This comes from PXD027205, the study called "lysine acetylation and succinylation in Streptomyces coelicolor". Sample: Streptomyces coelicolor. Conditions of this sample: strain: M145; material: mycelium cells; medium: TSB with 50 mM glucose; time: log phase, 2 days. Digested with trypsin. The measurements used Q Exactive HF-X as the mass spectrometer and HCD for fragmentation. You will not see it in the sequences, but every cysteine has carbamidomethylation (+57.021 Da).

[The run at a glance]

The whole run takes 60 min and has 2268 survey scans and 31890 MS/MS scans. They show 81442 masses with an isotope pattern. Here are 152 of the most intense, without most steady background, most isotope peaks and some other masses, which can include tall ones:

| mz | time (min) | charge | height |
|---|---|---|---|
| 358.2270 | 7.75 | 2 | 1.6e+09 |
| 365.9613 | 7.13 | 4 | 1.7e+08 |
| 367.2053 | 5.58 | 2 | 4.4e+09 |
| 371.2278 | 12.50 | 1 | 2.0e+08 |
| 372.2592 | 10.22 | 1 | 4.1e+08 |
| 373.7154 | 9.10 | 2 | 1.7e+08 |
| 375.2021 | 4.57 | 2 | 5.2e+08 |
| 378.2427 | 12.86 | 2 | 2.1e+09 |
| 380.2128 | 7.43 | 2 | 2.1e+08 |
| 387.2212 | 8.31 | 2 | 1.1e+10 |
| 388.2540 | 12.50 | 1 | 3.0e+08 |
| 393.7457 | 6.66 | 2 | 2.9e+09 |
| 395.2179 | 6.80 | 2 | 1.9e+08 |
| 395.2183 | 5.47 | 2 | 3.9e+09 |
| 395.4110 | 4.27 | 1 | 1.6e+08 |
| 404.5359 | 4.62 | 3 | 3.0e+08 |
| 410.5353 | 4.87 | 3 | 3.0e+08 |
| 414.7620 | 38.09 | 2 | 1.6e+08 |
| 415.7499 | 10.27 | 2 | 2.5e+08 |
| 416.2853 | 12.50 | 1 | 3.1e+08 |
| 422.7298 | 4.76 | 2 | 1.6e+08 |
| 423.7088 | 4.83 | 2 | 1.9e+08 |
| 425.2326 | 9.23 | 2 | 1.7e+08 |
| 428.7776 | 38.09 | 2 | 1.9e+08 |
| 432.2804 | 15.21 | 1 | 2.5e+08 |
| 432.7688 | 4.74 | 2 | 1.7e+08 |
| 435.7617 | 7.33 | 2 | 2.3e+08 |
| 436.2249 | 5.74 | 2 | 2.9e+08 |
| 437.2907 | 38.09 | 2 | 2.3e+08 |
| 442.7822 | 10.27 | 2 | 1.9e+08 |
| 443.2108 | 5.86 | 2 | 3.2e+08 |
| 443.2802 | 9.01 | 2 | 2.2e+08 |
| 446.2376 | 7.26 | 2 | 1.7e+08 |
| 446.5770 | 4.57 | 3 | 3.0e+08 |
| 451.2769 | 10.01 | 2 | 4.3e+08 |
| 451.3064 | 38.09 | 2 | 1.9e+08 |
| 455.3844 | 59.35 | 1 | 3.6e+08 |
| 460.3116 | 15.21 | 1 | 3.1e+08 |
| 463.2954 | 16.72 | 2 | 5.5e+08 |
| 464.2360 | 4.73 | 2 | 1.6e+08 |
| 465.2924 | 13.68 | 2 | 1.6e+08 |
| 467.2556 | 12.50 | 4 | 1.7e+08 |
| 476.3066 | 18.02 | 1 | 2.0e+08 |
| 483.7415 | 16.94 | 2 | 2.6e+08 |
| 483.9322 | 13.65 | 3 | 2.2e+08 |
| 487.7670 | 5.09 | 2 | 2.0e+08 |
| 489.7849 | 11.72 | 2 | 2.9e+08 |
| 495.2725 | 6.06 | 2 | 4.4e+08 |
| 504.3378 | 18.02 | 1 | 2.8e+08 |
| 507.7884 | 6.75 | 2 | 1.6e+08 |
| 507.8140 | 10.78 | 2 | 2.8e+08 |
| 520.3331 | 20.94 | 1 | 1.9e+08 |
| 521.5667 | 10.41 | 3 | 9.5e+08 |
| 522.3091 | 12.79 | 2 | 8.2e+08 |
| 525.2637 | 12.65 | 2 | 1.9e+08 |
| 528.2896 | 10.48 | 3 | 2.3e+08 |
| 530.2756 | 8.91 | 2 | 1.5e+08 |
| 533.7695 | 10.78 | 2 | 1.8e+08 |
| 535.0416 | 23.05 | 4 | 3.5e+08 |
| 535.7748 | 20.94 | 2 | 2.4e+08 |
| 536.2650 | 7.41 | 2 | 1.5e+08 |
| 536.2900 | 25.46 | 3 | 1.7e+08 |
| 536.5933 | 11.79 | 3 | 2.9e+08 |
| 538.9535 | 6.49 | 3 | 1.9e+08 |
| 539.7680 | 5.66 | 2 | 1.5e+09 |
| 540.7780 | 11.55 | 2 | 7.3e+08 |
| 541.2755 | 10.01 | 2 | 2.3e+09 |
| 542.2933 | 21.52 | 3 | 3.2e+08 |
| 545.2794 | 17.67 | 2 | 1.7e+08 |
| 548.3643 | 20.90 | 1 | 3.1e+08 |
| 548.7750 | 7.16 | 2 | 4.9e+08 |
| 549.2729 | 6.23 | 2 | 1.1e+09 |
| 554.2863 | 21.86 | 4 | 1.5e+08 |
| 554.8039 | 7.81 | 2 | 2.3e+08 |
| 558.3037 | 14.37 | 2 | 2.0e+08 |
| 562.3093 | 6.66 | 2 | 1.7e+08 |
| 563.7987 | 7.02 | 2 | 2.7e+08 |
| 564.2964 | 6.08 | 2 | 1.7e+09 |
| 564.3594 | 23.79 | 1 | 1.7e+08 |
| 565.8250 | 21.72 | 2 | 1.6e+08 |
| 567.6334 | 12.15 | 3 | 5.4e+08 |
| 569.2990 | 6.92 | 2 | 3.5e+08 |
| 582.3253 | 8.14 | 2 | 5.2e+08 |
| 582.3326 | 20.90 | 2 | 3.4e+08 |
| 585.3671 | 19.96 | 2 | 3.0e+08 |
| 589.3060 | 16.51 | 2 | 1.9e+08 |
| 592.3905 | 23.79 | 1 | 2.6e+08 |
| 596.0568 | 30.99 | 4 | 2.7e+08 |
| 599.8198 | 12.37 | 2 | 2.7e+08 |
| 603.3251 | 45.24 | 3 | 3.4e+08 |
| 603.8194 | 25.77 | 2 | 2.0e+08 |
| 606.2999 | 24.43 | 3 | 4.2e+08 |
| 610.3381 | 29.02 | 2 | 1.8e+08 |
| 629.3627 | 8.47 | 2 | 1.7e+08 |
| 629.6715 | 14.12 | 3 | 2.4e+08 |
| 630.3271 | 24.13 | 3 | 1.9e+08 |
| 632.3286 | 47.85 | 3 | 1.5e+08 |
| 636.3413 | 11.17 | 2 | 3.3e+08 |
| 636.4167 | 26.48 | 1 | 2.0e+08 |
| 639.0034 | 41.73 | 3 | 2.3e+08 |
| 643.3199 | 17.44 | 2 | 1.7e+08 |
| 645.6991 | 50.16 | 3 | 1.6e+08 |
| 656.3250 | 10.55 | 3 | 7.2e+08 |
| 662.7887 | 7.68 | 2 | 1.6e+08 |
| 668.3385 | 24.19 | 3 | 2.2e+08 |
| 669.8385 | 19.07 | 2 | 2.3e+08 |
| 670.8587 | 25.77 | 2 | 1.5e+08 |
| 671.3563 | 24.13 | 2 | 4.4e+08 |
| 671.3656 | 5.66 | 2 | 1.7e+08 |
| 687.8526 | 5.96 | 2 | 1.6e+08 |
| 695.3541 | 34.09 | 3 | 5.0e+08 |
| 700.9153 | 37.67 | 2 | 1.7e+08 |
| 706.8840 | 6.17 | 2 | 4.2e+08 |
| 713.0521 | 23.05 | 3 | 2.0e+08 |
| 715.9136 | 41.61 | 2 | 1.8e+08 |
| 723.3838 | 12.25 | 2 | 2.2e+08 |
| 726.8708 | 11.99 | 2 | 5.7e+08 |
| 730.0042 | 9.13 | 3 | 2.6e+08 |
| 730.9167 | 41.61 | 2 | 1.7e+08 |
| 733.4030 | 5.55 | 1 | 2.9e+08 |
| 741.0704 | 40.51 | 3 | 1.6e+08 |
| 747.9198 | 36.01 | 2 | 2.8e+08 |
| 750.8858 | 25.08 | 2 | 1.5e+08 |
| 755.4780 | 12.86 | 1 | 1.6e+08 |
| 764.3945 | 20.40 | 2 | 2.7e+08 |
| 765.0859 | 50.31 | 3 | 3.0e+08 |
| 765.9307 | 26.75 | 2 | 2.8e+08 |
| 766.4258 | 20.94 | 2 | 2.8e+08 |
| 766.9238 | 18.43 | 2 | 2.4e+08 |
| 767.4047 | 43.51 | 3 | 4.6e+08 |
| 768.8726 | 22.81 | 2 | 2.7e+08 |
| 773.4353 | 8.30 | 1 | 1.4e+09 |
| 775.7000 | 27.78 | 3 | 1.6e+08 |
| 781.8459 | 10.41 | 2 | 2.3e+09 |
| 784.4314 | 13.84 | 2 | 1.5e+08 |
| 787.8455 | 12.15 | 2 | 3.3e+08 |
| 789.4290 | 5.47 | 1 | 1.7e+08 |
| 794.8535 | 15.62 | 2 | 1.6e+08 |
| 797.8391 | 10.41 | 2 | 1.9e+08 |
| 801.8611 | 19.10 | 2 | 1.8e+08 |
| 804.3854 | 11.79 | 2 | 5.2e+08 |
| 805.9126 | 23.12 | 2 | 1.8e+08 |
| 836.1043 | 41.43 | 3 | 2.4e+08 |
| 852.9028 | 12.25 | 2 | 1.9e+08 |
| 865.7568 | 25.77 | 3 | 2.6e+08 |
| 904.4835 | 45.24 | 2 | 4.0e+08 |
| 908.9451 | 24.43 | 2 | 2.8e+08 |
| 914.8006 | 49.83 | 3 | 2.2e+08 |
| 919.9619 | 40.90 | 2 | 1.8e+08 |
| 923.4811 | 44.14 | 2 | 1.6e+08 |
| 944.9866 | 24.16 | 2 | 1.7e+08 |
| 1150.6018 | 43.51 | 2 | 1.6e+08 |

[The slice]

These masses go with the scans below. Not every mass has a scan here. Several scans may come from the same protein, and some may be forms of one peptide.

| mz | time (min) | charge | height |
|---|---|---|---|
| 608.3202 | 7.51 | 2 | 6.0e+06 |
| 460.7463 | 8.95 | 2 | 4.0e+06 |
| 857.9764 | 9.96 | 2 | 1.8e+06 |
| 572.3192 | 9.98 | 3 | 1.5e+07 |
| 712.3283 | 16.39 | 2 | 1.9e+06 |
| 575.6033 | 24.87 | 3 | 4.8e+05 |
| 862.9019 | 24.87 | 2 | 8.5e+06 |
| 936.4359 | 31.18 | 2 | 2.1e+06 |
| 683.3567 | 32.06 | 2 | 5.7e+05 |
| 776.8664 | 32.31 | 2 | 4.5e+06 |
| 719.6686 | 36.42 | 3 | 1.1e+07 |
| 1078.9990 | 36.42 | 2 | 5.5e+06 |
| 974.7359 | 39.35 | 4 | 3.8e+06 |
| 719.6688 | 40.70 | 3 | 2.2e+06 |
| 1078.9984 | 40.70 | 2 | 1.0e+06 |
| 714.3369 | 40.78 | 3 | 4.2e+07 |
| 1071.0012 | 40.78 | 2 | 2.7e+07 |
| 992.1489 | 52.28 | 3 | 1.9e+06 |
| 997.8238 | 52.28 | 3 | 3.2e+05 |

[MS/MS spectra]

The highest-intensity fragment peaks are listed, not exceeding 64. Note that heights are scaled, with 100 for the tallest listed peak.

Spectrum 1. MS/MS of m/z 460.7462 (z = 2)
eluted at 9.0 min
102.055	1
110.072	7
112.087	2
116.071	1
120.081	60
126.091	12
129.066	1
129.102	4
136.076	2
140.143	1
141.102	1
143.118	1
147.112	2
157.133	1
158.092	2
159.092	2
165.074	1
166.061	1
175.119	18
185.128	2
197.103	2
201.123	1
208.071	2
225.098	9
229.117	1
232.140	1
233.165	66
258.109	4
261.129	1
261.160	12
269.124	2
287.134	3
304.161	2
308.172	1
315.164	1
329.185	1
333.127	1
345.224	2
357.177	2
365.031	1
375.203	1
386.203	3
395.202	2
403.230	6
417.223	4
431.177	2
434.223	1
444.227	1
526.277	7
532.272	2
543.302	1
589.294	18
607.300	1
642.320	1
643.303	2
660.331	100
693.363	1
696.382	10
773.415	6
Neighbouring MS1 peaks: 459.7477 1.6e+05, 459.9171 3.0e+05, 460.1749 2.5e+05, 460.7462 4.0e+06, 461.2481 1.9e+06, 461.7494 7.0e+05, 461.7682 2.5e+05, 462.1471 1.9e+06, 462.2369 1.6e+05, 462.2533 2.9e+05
Best hit: FIAGEVER (99%)
From: Myo-inositol-1-phosphate synthase GAPDH-like domain-containing protein (SCO3899, Q9X8T5)
Ion assignments: y1 at 175.119, y2 at 304.161, y3 at 403.230, y4 at 532.272, y5 at 589.294, y6 at 660.331, y7 at 773.415, b2 at 261.160, y1-NH3 at 158.092, y2-NH3 at 287.134, y3-NH3 at 386.203, y6-H2O at 642.320, y6-NH3 at 643.303, a2 at 233.165, int(AG) at 129.066, int(IA-CO) at 157.133, int(IA) at 185.128, int(EV-CO) at 201.123, int(EV) at 229.117, int(AGE) at 258.109, int(AGEV) at 357.177, imm E at 102.055, imm R-NH3 at 112.087, imm F at 120.081

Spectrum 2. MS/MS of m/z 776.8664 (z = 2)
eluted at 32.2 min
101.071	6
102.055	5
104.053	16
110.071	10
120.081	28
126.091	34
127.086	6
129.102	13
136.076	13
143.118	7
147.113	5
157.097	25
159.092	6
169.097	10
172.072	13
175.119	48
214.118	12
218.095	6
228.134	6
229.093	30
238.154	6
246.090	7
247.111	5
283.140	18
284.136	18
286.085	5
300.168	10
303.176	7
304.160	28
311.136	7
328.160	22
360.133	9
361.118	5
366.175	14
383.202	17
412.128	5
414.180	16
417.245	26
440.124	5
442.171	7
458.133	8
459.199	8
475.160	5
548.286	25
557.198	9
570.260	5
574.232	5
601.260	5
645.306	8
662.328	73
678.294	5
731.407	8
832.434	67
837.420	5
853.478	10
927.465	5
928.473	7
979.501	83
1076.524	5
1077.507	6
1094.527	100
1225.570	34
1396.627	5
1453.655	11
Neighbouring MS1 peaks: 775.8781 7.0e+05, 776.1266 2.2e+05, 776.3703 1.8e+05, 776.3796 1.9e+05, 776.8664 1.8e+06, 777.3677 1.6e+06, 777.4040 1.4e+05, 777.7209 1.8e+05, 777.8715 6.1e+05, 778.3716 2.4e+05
Best hit: VGGNMDFK(+42.01)NMLER (99%)
From: Myo-inositol-1-phosphate synthase GAPDH-like domain-containing protein (SCO3899, Q9X8T5)
Ion assignments: y1 at 175.119, y2 at 304.160, y3 at 417.245, y4 at 548.286, y5 at 662.328, y6 at 832.434, y7 at 979.501, y8 at 1094.527, y9 at 1225.570, y11 at 1396.627, y12 at 1453.655, b2 at 157.097, b3 at 214.118, b4 at 328.160, b5 at 459.199, b6 at 574.232, y5-NH3 at 645.306, y8-H2O at 1076.524, y8-NH3 at 1077.507, b4-NH3 at 311.136, b5-NH3 at 442.171, b6-NH3 at 557.198, a2 at 129.102, a4 at 300.168, int(GN) at 172.072, int(NM-CO) at 218.095, int(GGN) at 229.093, int(NM) at 246.090, int(GGNM) at 360.133, int(NMD) at 361.118, imm E at 102.055, imm M at 104.053, imm F at 120.081, imm K(ac)-NH3 at 126.091, imm K(ac) at 143.118

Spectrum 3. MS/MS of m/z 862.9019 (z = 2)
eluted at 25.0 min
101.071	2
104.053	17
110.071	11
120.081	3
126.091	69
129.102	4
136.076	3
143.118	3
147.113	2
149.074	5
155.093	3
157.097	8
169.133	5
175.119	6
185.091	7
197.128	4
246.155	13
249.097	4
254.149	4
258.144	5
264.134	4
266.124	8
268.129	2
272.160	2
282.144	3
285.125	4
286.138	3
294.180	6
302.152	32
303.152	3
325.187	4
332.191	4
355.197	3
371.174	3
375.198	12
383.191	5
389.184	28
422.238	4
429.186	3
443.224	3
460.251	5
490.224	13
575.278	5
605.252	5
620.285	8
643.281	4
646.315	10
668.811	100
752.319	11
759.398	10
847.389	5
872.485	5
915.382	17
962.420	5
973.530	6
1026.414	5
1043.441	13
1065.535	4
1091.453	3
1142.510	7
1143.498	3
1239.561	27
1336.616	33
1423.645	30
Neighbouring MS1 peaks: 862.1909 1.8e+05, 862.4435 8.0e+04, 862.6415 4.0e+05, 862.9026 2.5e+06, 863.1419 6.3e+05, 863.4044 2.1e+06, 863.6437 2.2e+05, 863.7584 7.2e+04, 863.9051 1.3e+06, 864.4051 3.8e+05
Best hit: MK(+42.01)SPPVQYFDDEAR (99%)
From: Myo-inositol-1-phosphate synthase GAPDH-like domain-containing protein (SCO3899, Q9X8T5)
Ion assignments: y1 at 175.119, y2 at 246.155, y3 at 375.198, y4 at 490.224, y5 at 605.252, y6 at 752.319, y7 at 915.382, y8 at 1043.441, y9 at 1142.510, y10 at 1239.561, y10 2+ at 620.285, y11 at 1336.616, y11 2+ at 668.811, y12 at 1423.645, b2 at 302.152, b3 at 389.184, y8-NH3 at 1026.414, b2-NH3 at 285.125, b3-H2O at 371.174, int(SP-CO) at 157.097, int(PV-CO) at 169.133, int(SP) at 185.091, int(PV) at 197.128, int(K(+42.01)S) at 258.144, int(SPP-H2O) at 264.134, int(SPP) at 282.144, int(PPV) at 294.180, int(PVQ) at 325.187, int(K(+42.01)SP) at 355.197, int(PPVQ) at 422.238, imm Q at 101.071, imm M at 104.053, imm F at 120.081, imm K(ac)-NH3 at 126.091, imm Y at 136.076, imm K(ac) at 143.118

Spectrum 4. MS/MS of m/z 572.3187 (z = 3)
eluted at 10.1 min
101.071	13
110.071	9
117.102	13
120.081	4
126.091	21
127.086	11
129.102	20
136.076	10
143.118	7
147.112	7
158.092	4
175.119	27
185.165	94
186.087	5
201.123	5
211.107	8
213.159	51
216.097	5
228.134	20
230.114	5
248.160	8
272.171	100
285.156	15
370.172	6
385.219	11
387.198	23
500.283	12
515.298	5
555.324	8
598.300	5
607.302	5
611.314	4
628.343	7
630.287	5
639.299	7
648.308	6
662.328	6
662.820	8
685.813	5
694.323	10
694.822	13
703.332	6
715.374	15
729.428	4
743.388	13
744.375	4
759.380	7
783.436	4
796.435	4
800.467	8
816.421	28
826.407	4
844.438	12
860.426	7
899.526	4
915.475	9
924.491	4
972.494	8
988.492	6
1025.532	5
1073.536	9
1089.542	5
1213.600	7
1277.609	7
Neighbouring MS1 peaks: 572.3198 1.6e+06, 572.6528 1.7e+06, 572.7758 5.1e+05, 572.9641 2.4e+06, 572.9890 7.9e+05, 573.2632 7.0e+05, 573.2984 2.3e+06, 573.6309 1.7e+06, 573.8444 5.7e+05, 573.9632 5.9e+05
Best hit: KISK(+43.01)TQAVTSQIPDR (80%); else K(+43.01)ISKTQAVTSQIPDR (5%)
Positional isomers that this scan does not fully resolve.
From: Myo-inositol-1-phosphate synthase GAPDH-like domain-containing protein (SCO3899, Q9X8T5)
Ion assignments under the best match: y1 at 175.119, y3 at 387.198, y4 at 500.283, y5 at 628.343, y6 at 715.374, y7 at 816.421, b6 at 729.428, b7 at 800.467, b8 at 899.526, y1-NH3 at 158.092, y3-NH3 at 370.172, y5-NH3 at 611.314, b7-NH3 at 783.436, imm Q at 101.071

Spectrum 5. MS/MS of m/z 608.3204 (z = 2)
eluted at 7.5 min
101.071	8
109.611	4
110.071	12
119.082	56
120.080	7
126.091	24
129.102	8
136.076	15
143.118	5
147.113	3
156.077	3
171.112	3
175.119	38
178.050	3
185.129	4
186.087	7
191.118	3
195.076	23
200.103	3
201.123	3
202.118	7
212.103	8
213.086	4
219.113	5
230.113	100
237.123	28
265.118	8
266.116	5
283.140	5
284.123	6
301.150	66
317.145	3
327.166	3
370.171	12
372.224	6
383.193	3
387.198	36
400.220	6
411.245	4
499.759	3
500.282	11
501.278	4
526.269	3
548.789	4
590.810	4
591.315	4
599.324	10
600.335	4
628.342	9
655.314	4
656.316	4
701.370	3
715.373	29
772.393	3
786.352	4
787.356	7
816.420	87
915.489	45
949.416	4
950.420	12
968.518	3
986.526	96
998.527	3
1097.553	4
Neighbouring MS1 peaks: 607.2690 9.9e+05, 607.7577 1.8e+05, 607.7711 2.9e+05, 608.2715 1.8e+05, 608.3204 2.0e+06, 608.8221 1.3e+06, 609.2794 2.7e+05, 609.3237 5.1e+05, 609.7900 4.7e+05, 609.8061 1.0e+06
Best hit: TQAVTSQIPDR (99%)
From: Myo-inositol-1-phosphate synthase GAPDH-like domain-containing protein (SCO3899, Q9X8T5)
Ion assignments: y1 at 175.119, y3 at 387.198, y4 at 500.282, y5 at 628.342, y6 at 715.373, y7 at 816.420, y8 at 915.489, y9 at 986.526, b2 at 230.113, b3 at 301.150, b4 at 400.220, y3-NH3 at 370.171, y9-H2O at 968.518, y10-NH3 at 1097.553, y10-H2O 2+ at 548.789, b2-H2O at 212.103, b2-NH3 at 213.086, b3-H2O at 283.140, b3-NH3 at 284.123, b4-NH3 at 383.193, a2 at 202.118, a4 at 372.224, int(AV-CO) at 143.118, int(AV) at 171.112, int(QA) at 200.103, int(VT) at 201.123, int(TSQ) at 317.145, imm Q at 101.071

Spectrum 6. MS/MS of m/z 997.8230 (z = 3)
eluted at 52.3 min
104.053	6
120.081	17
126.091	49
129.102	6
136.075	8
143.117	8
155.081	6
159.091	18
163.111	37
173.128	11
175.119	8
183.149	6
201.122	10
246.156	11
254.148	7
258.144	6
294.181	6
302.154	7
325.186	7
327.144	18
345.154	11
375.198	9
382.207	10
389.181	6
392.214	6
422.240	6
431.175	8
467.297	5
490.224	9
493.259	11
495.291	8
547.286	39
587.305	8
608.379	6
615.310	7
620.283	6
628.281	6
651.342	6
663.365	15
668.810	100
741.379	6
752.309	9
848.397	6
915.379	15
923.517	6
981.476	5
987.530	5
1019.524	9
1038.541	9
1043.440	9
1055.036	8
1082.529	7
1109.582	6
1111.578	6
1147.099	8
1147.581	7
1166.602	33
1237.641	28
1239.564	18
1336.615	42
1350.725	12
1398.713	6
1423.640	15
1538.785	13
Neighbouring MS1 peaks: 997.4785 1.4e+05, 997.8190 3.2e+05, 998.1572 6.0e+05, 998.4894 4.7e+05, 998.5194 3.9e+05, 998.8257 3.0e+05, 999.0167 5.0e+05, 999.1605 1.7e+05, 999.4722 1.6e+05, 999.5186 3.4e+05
Best hit: GIGGPILSASSYFM(+15.99)K(+42.01)SPPVQYFDDEAR via the M+1 peak (90%)
From: Myo-inositol-1-phosphate synthase GAPDH-like domain-containing protein (SCO3899, Q9X8T5)
Ion assignments: y1 at 175.119, y2 at 246.156, y3 at 375.198, y4 at 490.224, y7 at 915.379, y8 at 1043.440, y10 at 1239.564, y10 2+ at 620.283, y11 at 1336.615, y11 2+ at 668.810, y12 at 1423.640, b5 at 382.207, b6 at 495.291, b7 at 608.379, a2 at 143.117, a6 at 467.297, int(PPV) at 294.181, int(PVQ) at 325.186, int(PPVQ) at 422.240, int(YFM(+15.99)K(+42.01)) at 628.281, imm M at 104.053, imm F at 120.081, imm K(ac)-NH3 at 126.091, imm Y at 136.075

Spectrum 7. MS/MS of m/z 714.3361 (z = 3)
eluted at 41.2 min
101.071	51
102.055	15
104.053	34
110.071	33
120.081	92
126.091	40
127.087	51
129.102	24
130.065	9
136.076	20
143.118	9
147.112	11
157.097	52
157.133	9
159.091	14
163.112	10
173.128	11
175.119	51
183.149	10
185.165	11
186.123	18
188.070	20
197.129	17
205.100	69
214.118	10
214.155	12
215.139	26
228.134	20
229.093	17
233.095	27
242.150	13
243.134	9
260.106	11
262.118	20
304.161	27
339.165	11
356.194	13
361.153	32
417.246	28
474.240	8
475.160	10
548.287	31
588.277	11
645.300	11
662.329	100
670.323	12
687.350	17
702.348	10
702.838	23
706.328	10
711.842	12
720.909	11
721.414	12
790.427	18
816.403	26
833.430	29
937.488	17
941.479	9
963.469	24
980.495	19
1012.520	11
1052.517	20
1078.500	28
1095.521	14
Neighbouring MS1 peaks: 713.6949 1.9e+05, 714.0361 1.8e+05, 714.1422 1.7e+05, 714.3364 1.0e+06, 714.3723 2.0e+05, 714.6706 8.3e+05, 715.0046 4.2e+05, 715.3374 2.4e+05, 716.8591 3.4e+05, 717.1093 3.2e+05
Against scan 2, the neutral mass is about 588.27 Da heavier. The peaks in common include that scan's y1, y2, y3, y4 and y5.
Best hit: TMQLNVGGNMDFK(+43.01)NMLER (90%)
From: Myo-inositol-1-phosphate synthase GAPDH-like domain-containing protein (SCO3899, Q9X8T5)
Ion assignments: y1 at 175.119, y2 at 304.161, y3 at 417.246, y4 at 548.287, y5 at 662.329, y6 at 833.430, y7 at 980.495, y8 at 1095.521, b2 at 233.095, b3 at 361.153, b4 at 474.240, b5 at 588.277, b6 at 687.350, y5-NH3 at 645.300, y6-NH3 at 816.403, y7-NH3 at 963.469, y8-NH3 at 1078.500, b6-NH3 at 670.323, a2 at 205.100, int(VG-CO) at 129.102, int(VG) at 157.097, int(NV-CO) at 186.123, int(NV) at 214.118, int(QL-CO) at 214.155, int(LE-CO) at 215.139, int(LN) at 228.134, int(GGN) at 229.093, int(QL) at 242.150, int(LE) at 243.134, int(MQ) at 260.106, int(QLN) at 356.194, imm Q at 101.071, imm E at 102.055, imm M at 104.053, imm F at 120.081

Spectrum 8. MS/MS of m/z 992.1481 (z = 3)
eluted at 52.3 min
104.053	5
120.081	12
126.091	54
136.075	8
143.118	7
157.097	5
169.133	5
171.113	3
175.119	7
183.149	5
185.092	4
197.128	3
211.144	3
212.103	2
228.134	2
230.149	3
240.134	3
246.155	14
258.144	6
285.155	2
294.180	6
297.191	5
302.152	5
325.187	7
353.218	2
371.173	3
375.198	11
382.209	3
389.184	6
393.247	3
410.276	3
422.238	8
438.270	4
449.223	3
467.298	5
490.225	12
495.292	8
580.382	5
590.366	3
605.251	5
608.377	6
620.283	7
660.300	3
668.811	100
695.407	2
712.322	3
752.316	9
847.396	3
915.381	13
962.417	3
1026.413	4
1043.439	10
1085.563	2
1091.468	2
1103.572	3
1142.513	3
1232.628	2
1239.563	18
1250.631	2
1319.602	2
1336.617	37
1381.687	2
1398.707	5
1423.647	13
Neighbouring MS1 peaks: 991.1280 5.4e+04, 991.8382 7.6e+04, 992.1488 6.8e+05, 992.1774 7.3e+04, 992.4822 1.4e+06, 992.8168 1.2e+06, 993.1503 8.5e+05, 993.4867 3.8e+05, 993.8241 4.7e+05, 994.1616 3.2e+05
Relative to scan 3, this peptide measures about 1249.63 Da heavier. Recurring here: scan 3's y7, y8, y9, y10, y10 2+, y11, y11 2+ and y12.
Best hit: GIGGPILSASSYFMK(+42.01)SPPVQYFDDEAR (99%)
From: Myo-inositol-1-phosphate synthase GAPDH-like domain-containing protein (SCO3899, Q9X8T5)
Ion assignments: y1 at 175.119, y2 at 246.155, y3 at 375.198, y4 at 490.225, y5 at 605.251, y6 at 752.316, y7 at 915.381, y8 at 1043.439, y9 at 1142.513, y10 at 1239.563, y10 2+ at 620.283, y11 at 1336.617, y11 2+ at 668.811, y12 at 1423.647, y12 2+ at 712.322, b2 at 171.113, b3 at 228.134, b4 at 285.155, b5 at 382.209, b6 at 495.292, b7 at 608.377, b8 at 695.407, b12 at 1103.572, b13 at 1250.631, b14 at 1381.687, y8-NH3 at 1026.413, y11-NH3 2+ at 660.300, b7-H2O at 590.366, b12-H2O at 1085.563, b13-H2O at 1232.628, a2 at 143.118, a6 at 467.298, a7 at 580.382, int(SP-CO) at 157.097, int(PV-CO) at 169.133, int(PI-CO) at 183.149, int(SP) at 185.092, int(PV) at 197.128, int(PI) at 211.144, int(GGP) at 212.103, int(K(+42.01)S-CO) at 230.149, int(K(+42.01)S-H2O) at 240.134, int(K(+42.01)S) at 258.144, int(PPV) at 294.180, int(MK(+42.01)) at 302.152, int(PVQ) at 325.187, int(MK(+42.01)S-H2O) at 371.173, int(MK(+42.01)S) at 389.184, int(PPVQ) at 422.238, int(FMK(+42.01)) at 449.223, imm M at 104.053, imm F at 120.081, imm K(ac)-NH3 at 126.091, imm Y at 136.075

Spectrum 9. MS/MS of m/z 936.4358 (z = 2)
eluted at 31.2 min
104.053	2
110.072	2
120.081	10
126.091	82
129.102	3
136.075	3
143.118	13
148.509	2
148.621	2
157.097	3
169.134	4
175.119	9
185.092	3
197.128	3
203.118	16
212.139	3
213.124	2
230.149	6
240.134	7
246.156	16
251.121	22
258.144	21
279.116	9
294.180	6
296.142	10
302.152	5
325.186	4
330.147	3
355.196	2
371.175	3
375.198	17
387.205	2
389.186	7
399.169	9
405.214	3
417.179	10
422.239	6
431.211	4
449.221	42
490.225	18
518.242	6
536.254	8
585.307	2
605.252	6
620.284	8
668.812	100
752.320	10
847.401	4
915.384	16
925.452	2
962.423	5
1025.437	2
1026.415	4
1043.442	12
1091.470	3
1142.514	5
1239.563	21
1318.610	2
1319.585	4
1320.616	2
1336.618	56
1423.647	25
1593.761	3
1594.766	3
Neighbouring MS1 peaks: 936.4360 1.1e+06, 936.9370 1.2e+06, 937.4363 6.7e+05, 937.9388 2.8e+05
Against scan 3, this peptide measures about 147.07 Da heavier. The peaks in common include that scan's y7, y8, y9, y10, y10 2+, y11, y11 2+ and y12. Shifted by that mass: that scan's b2 to 449.221 (b3 here), b3 to 536.254 (b4 here).
Best hit: FMK(+42.01)SPPVQYFDDEAR (99%)
From: Myo-inositol-1-phosphate synthase GAPDH-like domain-containing protein (SCO3899, Q9X8T5)
Ion assignments: y1 at 175.119, y2 at 246.156, y3 at 375.198, y4 at 490.225, y5 at 605.252, y6 at 752.320, y7 at 915.384, y8 at 1043.442, y9 at 1142.514, y10 at 1239.563, y10 2+ at 620.284, y11 at 1336.618, y11 2+ at 668.812, y12 at 1423.647, y13 at 1593.761, b2 at 279.116, b3 at 449.221, b4 at 536.254, y8-H2O at 1025.437, y8-NH3 at 1026.415, y11-H2O at 1318.610, y11-NH3 at 1319.585, b3-H2O at 431.211, b4-H2O at 518.242, a2 at 251.121, int(SP-CO) at 157.097, int(PV-CO) at 169.134, int(SP) at 185.092, int(PV) at 197.128, int(K(+42.01)S-CO) at 230.149, int(K(+42.01)S-H2O) at 240.134, int(K(+42.01)S) at 258.144, int(PPV) at 294.180, int(MK(+42.01)) at 302.152, int(PVQ) at 325.186, int(K(+42.01)SP) at 355.196, int(MK(+42.01)S-H2O) at 371.175, int(MK(+42.01)S) at 389.186, int(PPVQ) at 422.239, int(PPVQY) at 585.307, imm M at 104.053, imm F at 120.081, imm K(ac)-NH3 at 126.091, imm Y at 136.075, imm K(ac) at 143.118, y13 isotope at 1594.766

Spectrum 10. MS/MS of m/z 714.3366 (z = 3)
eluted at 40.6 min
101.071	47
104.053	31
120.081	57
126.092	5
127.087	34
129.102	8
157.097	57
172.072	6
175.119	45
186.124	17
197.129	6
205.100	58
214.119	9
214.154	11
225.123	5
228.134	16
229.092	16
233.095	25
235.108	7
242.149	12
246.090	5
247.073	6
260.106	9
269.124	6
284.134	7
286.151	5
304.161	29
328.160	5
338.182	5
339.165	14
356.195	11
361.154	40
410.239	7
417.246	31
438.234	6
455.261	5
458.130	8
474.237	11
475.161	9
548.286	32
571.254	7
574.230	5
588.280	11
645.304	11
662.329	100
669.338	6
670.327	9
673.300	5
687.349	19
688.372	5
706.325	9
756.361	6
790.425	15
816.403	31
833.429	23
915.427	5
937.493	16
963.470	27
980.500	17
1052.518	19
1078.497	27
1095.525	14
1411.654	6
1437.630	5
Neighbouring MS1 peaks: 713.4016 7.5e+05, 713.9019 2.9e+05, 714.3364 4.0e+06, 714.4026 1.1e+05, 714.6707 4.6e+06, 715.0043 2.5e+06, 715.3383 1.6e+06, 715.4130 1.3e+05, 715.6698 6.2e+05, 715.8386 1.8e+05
Same precursor as scan 7. The peaks in common include scan 7's y1, y2, y3, y4, y5, y6, y7 and y8.
Best hit: TMQLNVGGNMDFK(+43.01)NMLER (90%)
From: Myo-inositol-1-phosphate synthase GAPDH-like domain-containing protein (SCO3899, Q9X8T5)
Ion assignments: y1 at 175.119, y2 at 304.161, y3 at 417.246, y4 at 548.286, y5 at 662.329, y6 at 833.429, y7 at 980.500, y8 at 1095.525, b2 at 233.095, b3 at 361.154, b4 at 474.237, b5 at 588.280, b6 at 687.349, b9 at 915.427, y2-H2O at 286.151, y5-NH3 at 645.304, y6-NH3 at 816.403, y7-NH3 at 963.470, y8-NH3 at 1078.497, y12-NH3 at 1437.630, b5-NH3 at 571.254, b6-H2O at 669.338, b6-NH3 at 670.327, a2 at 205.100, int(VG-CO) at 129.102, int(VG) at 157.097, int(GN) at 172.072, int(NV-CO) at 186.124, int(NV) at 214.119, int(QL-CO) at 214.154, int(LN) at 228.134, int(GGN) at 229.092, int(QL) at 242.149, int(NM) at 246.090, int(MD) at 247.073, int(MQ) at 260.106, int(NVGG) at 328.160, int(QLN) at 356.195, int(QLNV) at 455.261, imm Q at 101.071, imm M at 104.053, imm F at 120.081

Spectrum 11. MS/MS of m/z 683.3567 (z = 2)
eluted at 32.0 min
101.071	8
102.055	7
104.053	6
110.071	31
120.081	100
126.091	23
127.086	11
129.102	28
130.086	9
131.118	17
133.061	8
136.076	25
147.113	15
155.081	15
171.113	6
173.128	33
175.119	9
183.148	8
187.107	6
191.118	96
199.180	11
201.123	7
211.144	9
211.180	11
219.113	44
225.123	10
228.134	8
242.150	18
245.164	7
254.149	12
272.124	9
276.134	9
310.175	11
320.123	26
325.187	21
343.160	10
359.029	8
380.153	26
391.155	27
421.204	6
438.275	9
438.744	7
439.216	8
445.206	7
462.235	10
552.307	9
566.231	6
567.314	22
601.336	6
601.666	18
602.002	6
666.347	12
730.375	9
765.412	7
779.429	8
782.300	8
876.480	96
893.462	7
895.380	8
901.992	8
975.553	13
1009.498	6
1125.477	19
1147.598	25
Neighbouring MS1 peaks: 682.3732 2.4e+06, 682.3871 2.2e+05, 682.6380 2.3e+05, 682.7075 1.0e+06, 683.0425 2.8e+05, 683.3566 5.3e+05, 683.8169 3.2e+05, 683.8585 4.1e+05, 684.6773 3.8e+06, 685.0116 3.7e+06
Best hit: AFGDVPLNLEYK (99%)
From: Myo-inositol-1-phosphate synthase GAPDH-like domain-containing protein (SCO3899, Q9X8T5)
Ion assignments: y1 at 147.113, y2 at 310.175, y3 at 439.216, y4 at 552.307, y5 at 666.347, y6 at 779.429, y7 at 876.480, y7 2+ at 438.744, y8 at 975.553, y10 at 1147.598, b2 at 219.113, b3 at 276.134, y1-H2O at 129.102, y1-NH3 at 130.086, y3-H2O at 421.204, a2 at 191.118, int(PL-CO) at 183.148, int(PL) at 211.144, int(LN) at 228.134, int(GDV) at 272.124, int(FGD) at 320.123, int(PLN) at 325.187, int(PLNLE) at 567.314, int(PLNLEY) at 730.375, imm E at 102.055, imm F at 120.081, imm Y at 136.076

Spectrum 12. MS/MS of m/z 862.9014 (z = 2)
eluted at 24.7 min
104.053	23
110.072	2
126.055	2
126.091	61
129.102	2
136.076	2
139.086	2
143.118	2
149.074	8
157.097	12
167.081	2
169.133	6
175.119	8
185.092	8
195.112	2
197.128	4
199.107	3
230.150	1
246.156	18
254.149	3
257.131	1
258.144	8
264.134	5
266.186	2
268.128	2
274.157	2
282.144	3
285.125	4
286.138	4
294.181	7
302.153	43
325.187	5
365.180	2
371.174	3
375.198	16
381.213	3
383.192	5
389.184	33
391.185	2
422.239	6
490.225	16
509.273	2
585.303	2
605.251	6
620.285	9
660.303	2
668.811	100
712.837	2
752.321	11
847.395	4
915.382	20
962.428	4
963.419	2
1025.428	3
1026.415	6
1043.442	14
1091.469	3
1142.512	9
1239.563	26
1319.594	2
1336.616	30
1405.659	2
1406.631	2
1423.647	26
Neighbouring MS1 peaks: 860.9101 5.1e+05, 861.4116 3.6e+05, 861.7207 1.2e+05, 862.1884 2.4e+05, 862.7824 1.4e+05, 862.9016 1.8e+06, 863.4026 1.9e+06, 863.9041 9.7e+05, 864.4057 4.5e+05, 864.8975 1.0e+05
The same precursor as scan 3 and at about the same time. The peaks in common include that scan's y7, y8, y9, y10, y10 2+, y11, y11 2+ and y12.
Best hit: MK(+42.01)SPPVQYFDDEAR (99%)
From: Myo-inositol-1-phosphate synthase GAPDH-like domain-containing protein (SCO3899, Q9X8T5)
Ion assignments: y1 at 175.119, y2 at 246.156, y3 at 375.198, y4 at 490.225, y5 at 605.251, y6 at 752.321, y7 at 915.382, y8 at 1043.442, y9 at 1142.512, y10 at 1239.563, y10 2+ at 620.285, y11 at 1336.616, y11 2+ at 668.811, y12 at 1423.647, b2 at 302.153, b3 at 389.184, y8-H2O at 1025.428, y8-NH3 at 1026.415, y11-NH3 at 1319.594, y11-NH3 2+ at 660.303, y12-NH3 at 1406.631, b2-NH3 at 285.125, b3-H2O at 371.174, a2 at 274.157, int(SP-CO) at 157.097, int(SP-H2O) at 167.081, int(PV-CO) at 169.133, int(SP) at 185.092, int(PP) at 195.112, int(PV) at 197.128, int(K(+42.01)S-CO) at 230.150, int(K(+42.01)S) at 258.144, int(SPP-H2O) at 264.134, int(SPP) at 282.144, int(PPV) at 294.181, int(PVQ) at 325.187, int(SPPV) at 381.213, int(PPVQ) at 422.239, int(PPVQY) at 585.303, imm M at 104.053, imm K(ac)-NH3 at 126.091, imm Y at 136.076, imm K(ac) at 143.118

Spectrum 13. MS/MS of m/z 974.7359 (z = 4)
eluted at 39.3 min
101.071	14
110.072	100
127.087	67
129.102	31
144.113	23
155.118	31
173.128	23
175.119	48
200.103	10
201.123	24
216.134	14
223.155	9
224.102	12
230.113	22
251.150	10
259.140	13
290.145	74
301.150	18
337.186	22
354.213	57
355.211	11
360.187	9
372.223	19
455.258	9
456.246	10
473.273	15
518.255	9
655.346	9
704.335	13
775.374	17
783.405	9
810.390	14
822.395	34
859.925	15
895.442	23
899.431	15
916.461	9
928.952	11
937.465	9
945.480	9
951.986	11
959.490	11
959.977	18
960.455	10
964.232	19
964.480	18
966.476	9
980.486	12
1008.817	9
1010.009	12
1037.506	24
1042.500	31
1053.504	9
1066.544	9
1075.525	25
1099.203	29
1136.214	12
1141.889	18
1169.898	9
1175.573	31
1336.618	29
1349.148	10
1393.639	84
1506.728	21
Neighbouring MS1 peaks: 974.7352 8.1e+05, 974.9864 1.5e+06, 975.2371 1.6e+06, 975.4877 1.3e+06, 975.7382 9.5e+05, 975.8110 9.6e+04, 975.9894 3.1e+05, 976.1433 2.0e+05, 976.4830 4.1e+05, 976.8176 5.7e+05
Best hit: ISK(+42.01)TQAVTSQIPDRDLGADNVHIGPSDYVAWLDDR via the M+1 peak (75%); else ISK(+42.01)TQ(+0.98)AVTSQIPDRDLGADNVHIGPSDYVAWLDDR (10%); else ISK(+42.01)TQAVTSQIPDRDLGADN(+0.98)VHIGPSDYVAWLDDR (5%); else ISK(+42.01)TQAVTSQ(+0.98)IPDRDLGADNVHIGPSDYVAWLDDR (5%)
Deamidation and a 13C precursor both add about 1 Da.
From: Myo-inositol-1-phosphate synthase GAPDH-like domain-containing protein (SCO3899, Q9X8T5)
Ion assignments under the best match: y1 at 175.119, y2 at 290.145, y4 at 518.255, y5 at 704.335, y6 at 775.374, y8 at 1037.506, y11 at 1336.618, y12 at 1393.639, y13 at 1506.728, y14 2+ at 822.395, y16 2+ at 928.952, y24 3+ at 899.431, y27 3+ at 1008.817, y28 3+ at 1042.500, y29 3+ at 1075.525, y30 3+ at 1099.203, y31 3+ at 1141.889, y32 3+ at 1175.573, b2 at 201.123, a2 at 173.128, int(QA) at 200.103, int(HI-CO) at 223.155, int(TQ) at 230.113, int(HI) at 251.150, int(TQA) at 301.150, imm Q at 101.071, imm H at 110.072

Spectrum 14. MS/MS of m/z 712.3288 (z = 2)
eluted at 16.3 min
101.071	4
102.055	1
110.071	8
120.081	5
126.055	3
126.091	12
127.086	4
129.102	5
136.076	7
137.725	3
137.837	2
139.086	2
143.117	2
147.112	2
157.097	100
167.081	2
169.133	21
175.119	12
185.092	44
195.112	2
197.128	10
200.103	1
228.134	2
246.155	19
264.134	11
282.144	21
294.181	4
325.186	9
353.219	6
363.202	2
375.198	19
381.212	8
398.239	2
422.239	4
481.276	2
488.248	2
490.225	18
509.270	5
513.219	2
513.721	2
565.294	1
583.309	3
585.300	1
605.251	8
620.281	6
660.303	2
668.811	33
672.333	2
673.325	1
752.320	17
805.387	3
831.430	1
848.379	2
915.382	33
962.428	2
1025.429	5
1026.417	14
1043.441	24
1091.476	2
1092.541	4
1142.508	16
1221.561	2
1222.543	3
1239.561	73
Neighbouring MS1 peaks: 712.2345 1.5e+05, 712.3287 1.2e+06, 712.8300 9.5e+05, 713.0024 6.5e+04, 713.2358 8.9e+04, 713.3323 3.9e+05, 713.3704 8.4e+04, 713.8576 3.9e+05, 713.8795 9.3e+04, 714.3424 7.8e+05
Against scan 12, the neutral mass is about 301.15 Da lighter. Recurring here: scan 12's y5, y6, y7, y8, y9, y10, y10 2+ and y11 2+.
Best hit: SPPVQYFDDEAR (99%)
From: Myo-inositol-1-phosphate synthase GAPDH-like domain-containing protein (SCO3899, Q9X8T5)
Ion assignments: y1 at 175.119, y2 at 246.155, y3 at 375.198, y4 at 490.225, y5 at 605.251, y6 at 752.320, y7 at 915.382, y8 at 1043.441, y9 at 1142.508, y10 at 1239.561, y10 2+ at 620.281, y11 2+ at 668.811, b2 at 185.092, b3 at 282.144, b4 at 381.212, b5 at 509.270, b6 at 672.333, y8-H2O at 1025.429, y8-NH3 at 1026.417, y8-H2O 2+ at 513.219, y10-H2O at 1221.561, y10-NH3 at 1222.543, y11-NH3 2+ at 660.303, b2-H2O at 167.081, b3-H2O at 264.134, b4-H2O at 363.202, a2 at 157.097, a4 at 353.219, a5 at 481.276, int(PV-CO) at 169.133, int(PP) at 195.112, int(PV) at 197.128, int(VQ) at 228.134, int(PPV) at 294.181, int(PVQ) at 325.186, int(PPVQ) at 422.239, int(PVQY) at 488.248, int(PPVQY) at 585.300, imm Q at 101.071, imm E at 102.055, imm F at 120.081, imm Y at 136.076, y8-H2O 2+ isotope at 513.721

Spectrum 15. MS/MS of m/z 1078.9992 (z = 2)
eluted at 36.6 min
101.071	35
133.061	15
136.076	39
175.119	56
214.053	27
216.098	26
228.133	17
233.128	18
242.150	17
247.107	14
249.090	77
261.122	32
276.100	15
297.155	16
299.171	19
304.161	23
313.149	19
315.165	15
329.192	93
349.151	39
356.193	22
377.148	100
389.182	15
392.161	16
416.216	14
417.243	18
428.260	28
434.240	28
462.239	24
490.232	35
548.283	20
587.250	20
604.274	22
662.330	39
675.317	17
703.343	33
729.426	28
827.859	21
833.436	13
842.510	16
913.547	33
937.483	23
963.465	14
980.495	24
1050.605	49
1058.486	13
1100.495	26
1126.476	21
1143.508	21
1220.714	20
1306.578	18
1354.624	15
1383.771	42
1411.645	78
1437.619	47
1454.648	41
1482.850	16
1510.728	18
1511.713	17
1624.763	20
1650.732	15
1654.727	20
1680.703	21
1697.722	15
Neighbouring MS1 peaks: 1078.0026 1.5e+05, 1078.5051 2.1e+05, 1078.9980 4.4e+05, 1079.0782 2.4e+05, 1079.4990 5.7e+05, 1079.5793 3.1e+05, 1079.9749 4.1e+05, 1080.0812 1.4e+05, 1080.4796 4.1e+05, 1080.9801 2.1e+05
Compared with scan 10, the neutral mass is about 16.00 Da heavier. Shared peaks include scan 10's y1, y2, y3, y4, y5, y6 and y7. Shifted by that mass: that scan's b2 to 249.090, b3 to 377.148, b4 to 490.232, b5 to 604.274, b6 to 703.343.
Best hit: TM(+15.99)QLNVGGNMDFK(+43.01)NMLER (90%)
From: Myo-inositol-1-phosphate synthase GAPDH-like domain-containing protein (SCO3899, Q9X8T5)
Ion assignments: y1 at 175.119, y2 at 304.161, y3 at 417.243, y4 at 548.283, y5 at 662.330, y6 at 833.436, y7 at 980.495, y12 at 1454.648, b2 at 249.090, b3 at 377.148, b4 at 490.232, b5 at 604.274, b6 at 703.343, y7-NH3 at 963.465, y12-NH3 at 1437.619, y14-NH3 at 1650.732, b3-CH4SO at 313.149, b5-NH3 at 587.250, a3 at 349.151, a4 at 462.239, int(QLN) at 356.193, int(M(+15.99)QL) at 389.182, imm Q at 101.071

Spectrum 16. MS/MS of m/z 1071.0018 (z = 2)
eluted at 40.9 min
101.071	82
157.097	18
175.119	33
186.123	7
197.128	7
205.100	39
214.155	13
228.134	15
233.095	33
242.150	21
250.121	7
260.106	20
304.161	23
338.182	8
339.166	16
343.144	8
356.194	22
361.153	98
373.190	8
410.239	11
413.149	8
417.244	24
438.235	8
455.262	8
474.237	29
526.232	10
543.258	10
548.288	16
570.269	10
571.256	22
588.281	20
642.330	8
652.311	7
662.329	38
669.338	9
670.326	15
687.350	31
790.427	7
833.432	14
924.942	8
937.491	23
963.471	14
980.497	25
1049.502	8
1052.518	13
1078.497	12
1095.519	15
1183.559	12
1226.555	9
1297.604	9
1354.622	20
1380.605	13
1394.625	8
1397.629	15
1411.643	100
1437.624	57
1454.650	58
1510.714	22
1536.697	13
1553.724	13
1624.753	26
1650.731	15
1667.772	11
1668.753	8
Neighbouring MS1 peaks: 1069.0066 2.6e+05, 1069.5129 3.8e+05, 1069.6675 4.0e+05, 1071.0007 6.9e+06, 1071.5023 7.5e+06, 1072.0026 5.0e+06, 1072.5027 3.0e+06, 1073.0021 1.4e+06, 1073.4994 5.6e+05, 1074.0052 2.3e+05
Same neutral mass as scan 10, in a different charge state and at about the same time. The peaks in common include that scan's y1, y2, y3, y4, y5, y6, y7 and y8.
Best hit: TMQLNVGGNMDFK(+43.01)NMLER (90%)
From: Myo-inositol-1-phosphate synthase GAPDH-like domain-containing protein (SCO3899, Q9X8T5)
Ion assignments: y1 at 175.119, y2 at 304.161, y3 at 417.244, y4 at 548.288, y5 at 662.329, y6 at 833.432, y7 at 980.497, y8 at 1095.519, y9 at 1226.555, y11 at 1397.629, y12 at 1454.650, y13 at 1553.724, y14 at 1667.772, b2 at 233.095, b3 at 361.153, b4 at 474.237, b5 at 588.281, b6 at 687.350, y7-NH3 at 963.471, y8-NH3 at 1078.497, y11-NH3 at 1380.605, y12-NH3 at 1437.624, y13-NH3 at 1536.697, y14-NH3 at 1650.731, b3-H2O at 343.144, b5-H2O at 570.269, b5-NH3 at 571.256, b6-H2O at 669.338, b6-NH3 at 670.326, a2 at 205.100, int(VG) at 157.097, int(QL-CO) at 214.155, int(LN) at 228.134, int(QL) at 242.150, int(MQ) at 260.106, int(QLN) at 356.194, int(MQL) at 373.190, int(QLNV) at 455.262, imm Q at 101.071

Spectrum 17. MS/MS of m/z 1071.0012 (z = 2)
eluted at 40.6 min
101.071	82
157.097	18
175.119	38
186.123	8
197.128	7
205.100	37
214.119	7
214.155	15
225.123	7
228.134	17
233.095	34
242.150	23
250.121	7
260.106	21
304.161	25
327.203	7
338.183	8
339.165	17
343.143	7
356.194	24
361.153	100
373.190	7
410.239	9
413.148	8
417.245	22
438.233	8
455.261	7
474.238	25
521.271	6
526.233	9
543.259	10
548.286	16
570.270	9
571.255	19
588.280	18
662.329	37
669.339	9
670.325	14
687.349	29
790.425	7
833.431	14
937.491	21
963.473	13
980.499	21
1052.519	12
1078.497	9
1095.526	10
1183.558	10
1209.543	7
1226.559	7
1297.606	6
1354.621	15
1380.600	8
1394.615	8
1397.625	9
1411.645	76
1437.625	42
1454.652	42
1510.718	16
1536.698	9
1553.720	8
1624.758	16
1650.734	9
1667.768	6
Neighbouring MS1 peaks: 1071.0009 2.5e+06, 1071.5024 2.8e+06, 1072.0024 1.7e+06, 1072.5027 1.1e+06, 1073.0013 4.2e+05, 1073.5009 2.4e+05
Same neutral mass as scan 10, at another charge and at about the same time. The peaks in common include scan 10's y1, y2, y3, y4, y5, y6, y7 and y8.
Best hit: TMQLNVGGNMDFK(+43.01)NMLER (90%)
From: Myo-inositol-1-phosphate synthase GAPDH-like domain-containing protein (SCO3899, Q9X8T5)
Ion assignments: y1 at 175.119, y2 at 304.161, y3 at 417.245, y4 at 548.286, y5 at 662.329, y6 at 833.431, y7 at 980.499, y8 at 1095.526, y9 at 1226.559, y11 at 1397.625, y12 at 1454.652, y13 at 1553.720, y14 at 1667.768, b2 at 233.095, b3 at 361.153, b4 at 474.238, b5 at 588.280, b6 at 687.349, y7-NH3 at 963.473, y8-NH3 at 1078.497, y9-NH3 at 1209.543, y11-NH3 at 1380.600, y12-NH3 at 1437.625, y13-NH3 at 1536.698, y14-NH3 at 1650.734, b3-H2O at 343.143, b5-H2O at 570.270, b5-NH3 at 571.255, b6-H2O at 669.339, b6-NH3 at 670.325, a2 at 205.100, int(VG) at 157.097, int(NV-CO) at 186.123, int(NV) at 214.119, int(QL-CO) at 214.155, int(LN) at 228.134, int(QL) at 242.150, int(MQ) at 260.106, int(LNV) at 327.203, int(QLN) at 356.194, int(MQL) at 373.190, int(QLNV) at 455.261, imm Q at 101.071

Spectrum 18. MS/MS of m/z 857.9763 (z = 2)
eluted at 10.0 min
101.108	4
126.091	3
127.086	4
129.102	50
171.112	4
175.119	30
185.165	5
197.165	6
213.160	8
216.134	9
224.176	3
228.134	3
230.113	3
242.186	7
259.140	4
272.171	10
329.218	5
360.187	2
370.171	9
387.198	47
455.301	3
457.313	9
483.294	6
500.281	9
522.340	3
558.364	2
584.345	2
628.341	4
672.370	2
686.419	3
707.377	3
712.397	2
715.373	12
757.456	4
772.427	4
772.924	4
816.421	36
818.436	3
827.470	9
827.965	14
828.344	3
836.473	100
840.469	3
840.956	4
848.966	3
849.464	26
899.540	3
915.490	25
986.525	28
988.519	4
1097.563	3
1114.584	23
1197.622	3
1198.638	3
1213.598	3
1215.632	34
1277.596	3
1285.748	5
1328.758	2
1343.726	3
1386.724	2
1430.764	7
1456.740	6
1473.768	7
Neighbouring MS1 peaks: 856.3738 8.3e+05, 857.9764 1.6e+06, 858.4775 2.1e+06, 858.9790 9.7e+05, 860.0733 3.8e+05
Compared with scan 5, the neutral mass is about 499.31 Da heavier. Shared peaks include scan 5's y1, y3, y4, y5, y6, y7, y8 and y9.
Best hit: KISK(+43.01)TQAVTSQIPDR (90%)
From: Myo-inositol-1-phosphate synthase GAPDH-like domain-containing protein (SCO3899, Q9X8T5)
Ion assignments: y1 at 175.119, y3 at 387.198, y4 at 500.281, y5 at 628.341, y6 at 715.373, y7 at 816.421, y8 at 915.490, y9 at 986.525, y10 at 1114.584, y11 at 1215.632, y12 at 1386.724, y13 at 1473.768, b2 at 242.186, b3 at 329.218, b12 at 1328.758, y3-NH3 at 370.171, y10-NH3 at 1097.563, y11-H2O at 1197.622, y13-NH3 at 1456.740, b2-H2O at 224.176, b4-NH3 at 483.294, b5-NH3 at 584.345, b6-NH3 at 712.397, b11-NH3 at 1198.638, a1 at 101.108, prec-H2O 2+ at 848.966, prec-NH3 2+ at 849.464, int(AV) at 171.112, int(TQ) at 230.113, int(SK(+43.01)) at 259.140, int(SK(+43.01)T) at 360.187

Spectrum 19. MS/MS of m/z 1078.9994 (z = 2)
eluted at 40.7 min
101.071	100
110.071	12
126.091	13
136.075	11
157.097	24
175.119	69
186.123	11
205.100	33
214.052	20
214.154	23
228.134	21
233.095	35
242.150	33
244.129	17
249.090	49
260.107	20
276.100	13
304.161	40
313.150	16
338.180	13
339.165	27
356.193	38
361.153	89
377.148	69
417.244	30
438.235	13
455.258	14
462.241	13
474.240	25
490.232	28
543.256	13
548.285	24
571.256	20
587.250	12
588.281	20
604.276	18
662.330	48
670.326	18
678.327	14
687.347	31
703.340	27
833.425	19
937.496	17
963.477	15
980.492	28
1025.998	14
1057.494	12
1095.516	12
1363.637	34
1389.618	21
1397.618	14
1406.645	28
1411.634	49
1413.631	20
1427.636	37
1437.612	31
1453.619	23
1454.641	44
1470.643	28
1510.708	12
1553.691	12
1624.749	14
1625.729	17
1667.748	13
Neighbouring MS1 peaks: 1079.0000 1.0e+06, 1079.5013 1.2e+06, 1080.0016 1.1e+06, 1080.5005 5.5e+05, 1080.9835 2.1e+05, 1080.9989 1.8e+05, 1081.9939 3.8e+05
The same precursor as scan 15, but 4 min later. Shared peaks include that scan's y1, y2, y3, y4, y5, y6, y7 and y12.
Best hit: TM(+15.99)QLNVGGNMDFK(+43.01)NMLER (90%)
From: Myo-inositol-1-phosphate synthase GAPDH-like domain-containing protein (SCO3899, Q9X8T5)
Ion assignments: y1 at 175.119, y2 at 304.161, y3 at 417.244, y4 at 548.285, y5 at 662.330, y6 at 833.425, y7 at 980.492, y8 at 1095.516, y11 at 1397.618, y12 at 1454.641, y13 at 1553.691, y14 at 1667.748, b2 at 249.090, b3 at 377.148, b4 at 490.232, b5 at 604.276, b6 at 703.340, y7-NH3 at 963.477, y12-NH3 at 1437.612, b3-CH4SO at 313.150, b5-NH3 at 587.250, int(QLN) at 356.193, int(QLNV) at 455.258, imm Q at 101.071

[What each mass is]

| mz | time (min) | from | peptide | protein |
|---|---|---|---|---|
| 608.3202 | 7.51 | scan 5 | TQAVTSQIPDR | Myo-inositol-1-phosphate synthase GAPDH-like domain-containing protein (Q9X8T5) |
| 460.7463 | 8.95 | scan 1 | FIAGEVER | Myo-inositol-1-phosphate synthase GAPDH-like domain-containing protein (Q9X8T5) |
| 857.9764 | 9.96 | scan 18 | KISK(+43.01)TQAVTSQIPDR | Myo-inositol-1-phosphate synthase GAPDH-like domain-containing protein (Q9X8T5) |
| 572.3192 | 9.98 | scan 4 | KISK(+43.01)TQAVTSQIPDR (site uncertain) | Myo-inositol-1-phosphate synthase GAPDH-like domain-containing protein (Q9X8T5) |
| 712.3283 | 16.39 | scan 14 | SPPVQYFDDEAR | Myo-inositol-1-phosphate synthase GAPDH-like domain-containing protein (Q9X8T5) |
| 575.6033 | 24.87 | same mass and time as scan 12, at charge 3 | MK(+42.01)SPPVQYFDDEAR | Myo-inositol-1-phosphate synthase GAPDH-like domain-containing protein (Q9X8T5) |
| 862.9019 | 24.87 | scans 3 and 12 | MK(+42.01)SPPVQYFDDEAR | Myo-inositol-1-phosphate synthase GAPDH-like domain-containing protein (Q9X8T5) |
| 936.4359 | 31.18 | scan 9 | FMK(+42.01)SPPVQYFDDEAR | Myo-inositol-1-phosphate synthase GAPDH-like domain-containing protein (Q9X8T5) |
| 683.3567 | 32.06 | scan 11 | AFGDVPLNLEYK | Myo-inositol-1-phosphate synthase GAPDH-like domain-containing protein (Q9X8T5) |
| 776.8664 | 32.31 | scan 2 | VGGNMDFK(+42.01)NMLER | Myo-inositol-1-phosphate synthase GAPDH-like domain-containing protein (Q9X8T5) |
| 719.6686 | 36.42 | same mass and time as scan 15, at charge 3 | TM(+15.99)QLNVGGNMDFK(+43.01)NMLER | Myo-inositol-1-phosphate synthase GAPDH-like domain-containing protein (Q9X8T5) |
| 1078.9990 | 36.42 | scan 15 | TM(+15.99)QLNVGGNMDFK(+43.01)NMLER | Myo-inositol-1-phosphate synthase GAPDH-like domain-containing protein (Q9X8T5) |
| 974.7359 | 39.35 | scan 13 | ISK(+42.01)TQAVTSQIPDRDLGADNVHIGPSDYVAWLDDR via the M+1 peak (uncertain) | Myo-inositol-1-phosphate synthase GAPDH-like domain-containing protein (Q9X8T5) |
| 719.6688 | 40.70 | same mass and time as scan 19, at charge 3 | TM(+15.99)QLNVGGNMDFK(+43.01)NMLER | Myo-inositol-1-phosphate synthase GAPDH-like domain-containing protein (Q9X8T5) |
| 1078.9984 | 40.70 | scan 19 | TM(+15.99)QLNVGGNMDFK(+43.01)NMLER | Myo-inositol-1-phosphate synthase GAPDH-like domain-containing protein (Q9X8T5) |
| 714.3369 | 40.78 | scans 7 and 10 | TMQLNVGGNMDFK(+43.01)NMLER | Myo-inositol-1-phosphate synthase GAPDH-like domain-containing protein (Q9X8T5) |
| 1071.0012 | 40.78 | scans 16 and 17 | TMQLNVGGNMDFK(+43.01)NMLER | Myo-inositol-1-phosphate synthase GAPDH-like domain-containing protein (Q9X8T5) |
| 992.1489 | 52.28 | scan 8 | GIGGPILSASSYFMK(+42.01)SPPVQYFDDEAR | Myo-inositol-1-phosphate synthase GAPDH-like domain-containing protein (Q9X8T5) |
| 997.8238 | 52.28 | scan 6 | GIGGPILSASSYFM(+15.99)K(+42.01)SPPVQYFDDEAR via the M+1 peak | Myo-inositol-1-phosphate synthase GAPDH-like domain-containing protein (Q9X8T5) |

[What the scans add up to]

- Scans 1, 2, 3, 4, 5, 6, 7, 8, 9, 10, 11, 12, 13, 14, 15, 16, 17, 18 and 19: 11 peptides of Myo-inositol-1-phosphate synthase GAPDH-like domain-containing protein (SCO3899, Q9X8T5). These scans cover residues 213-230, 237-272, 283-294, 321-347 and 353-360 of its 360 residues.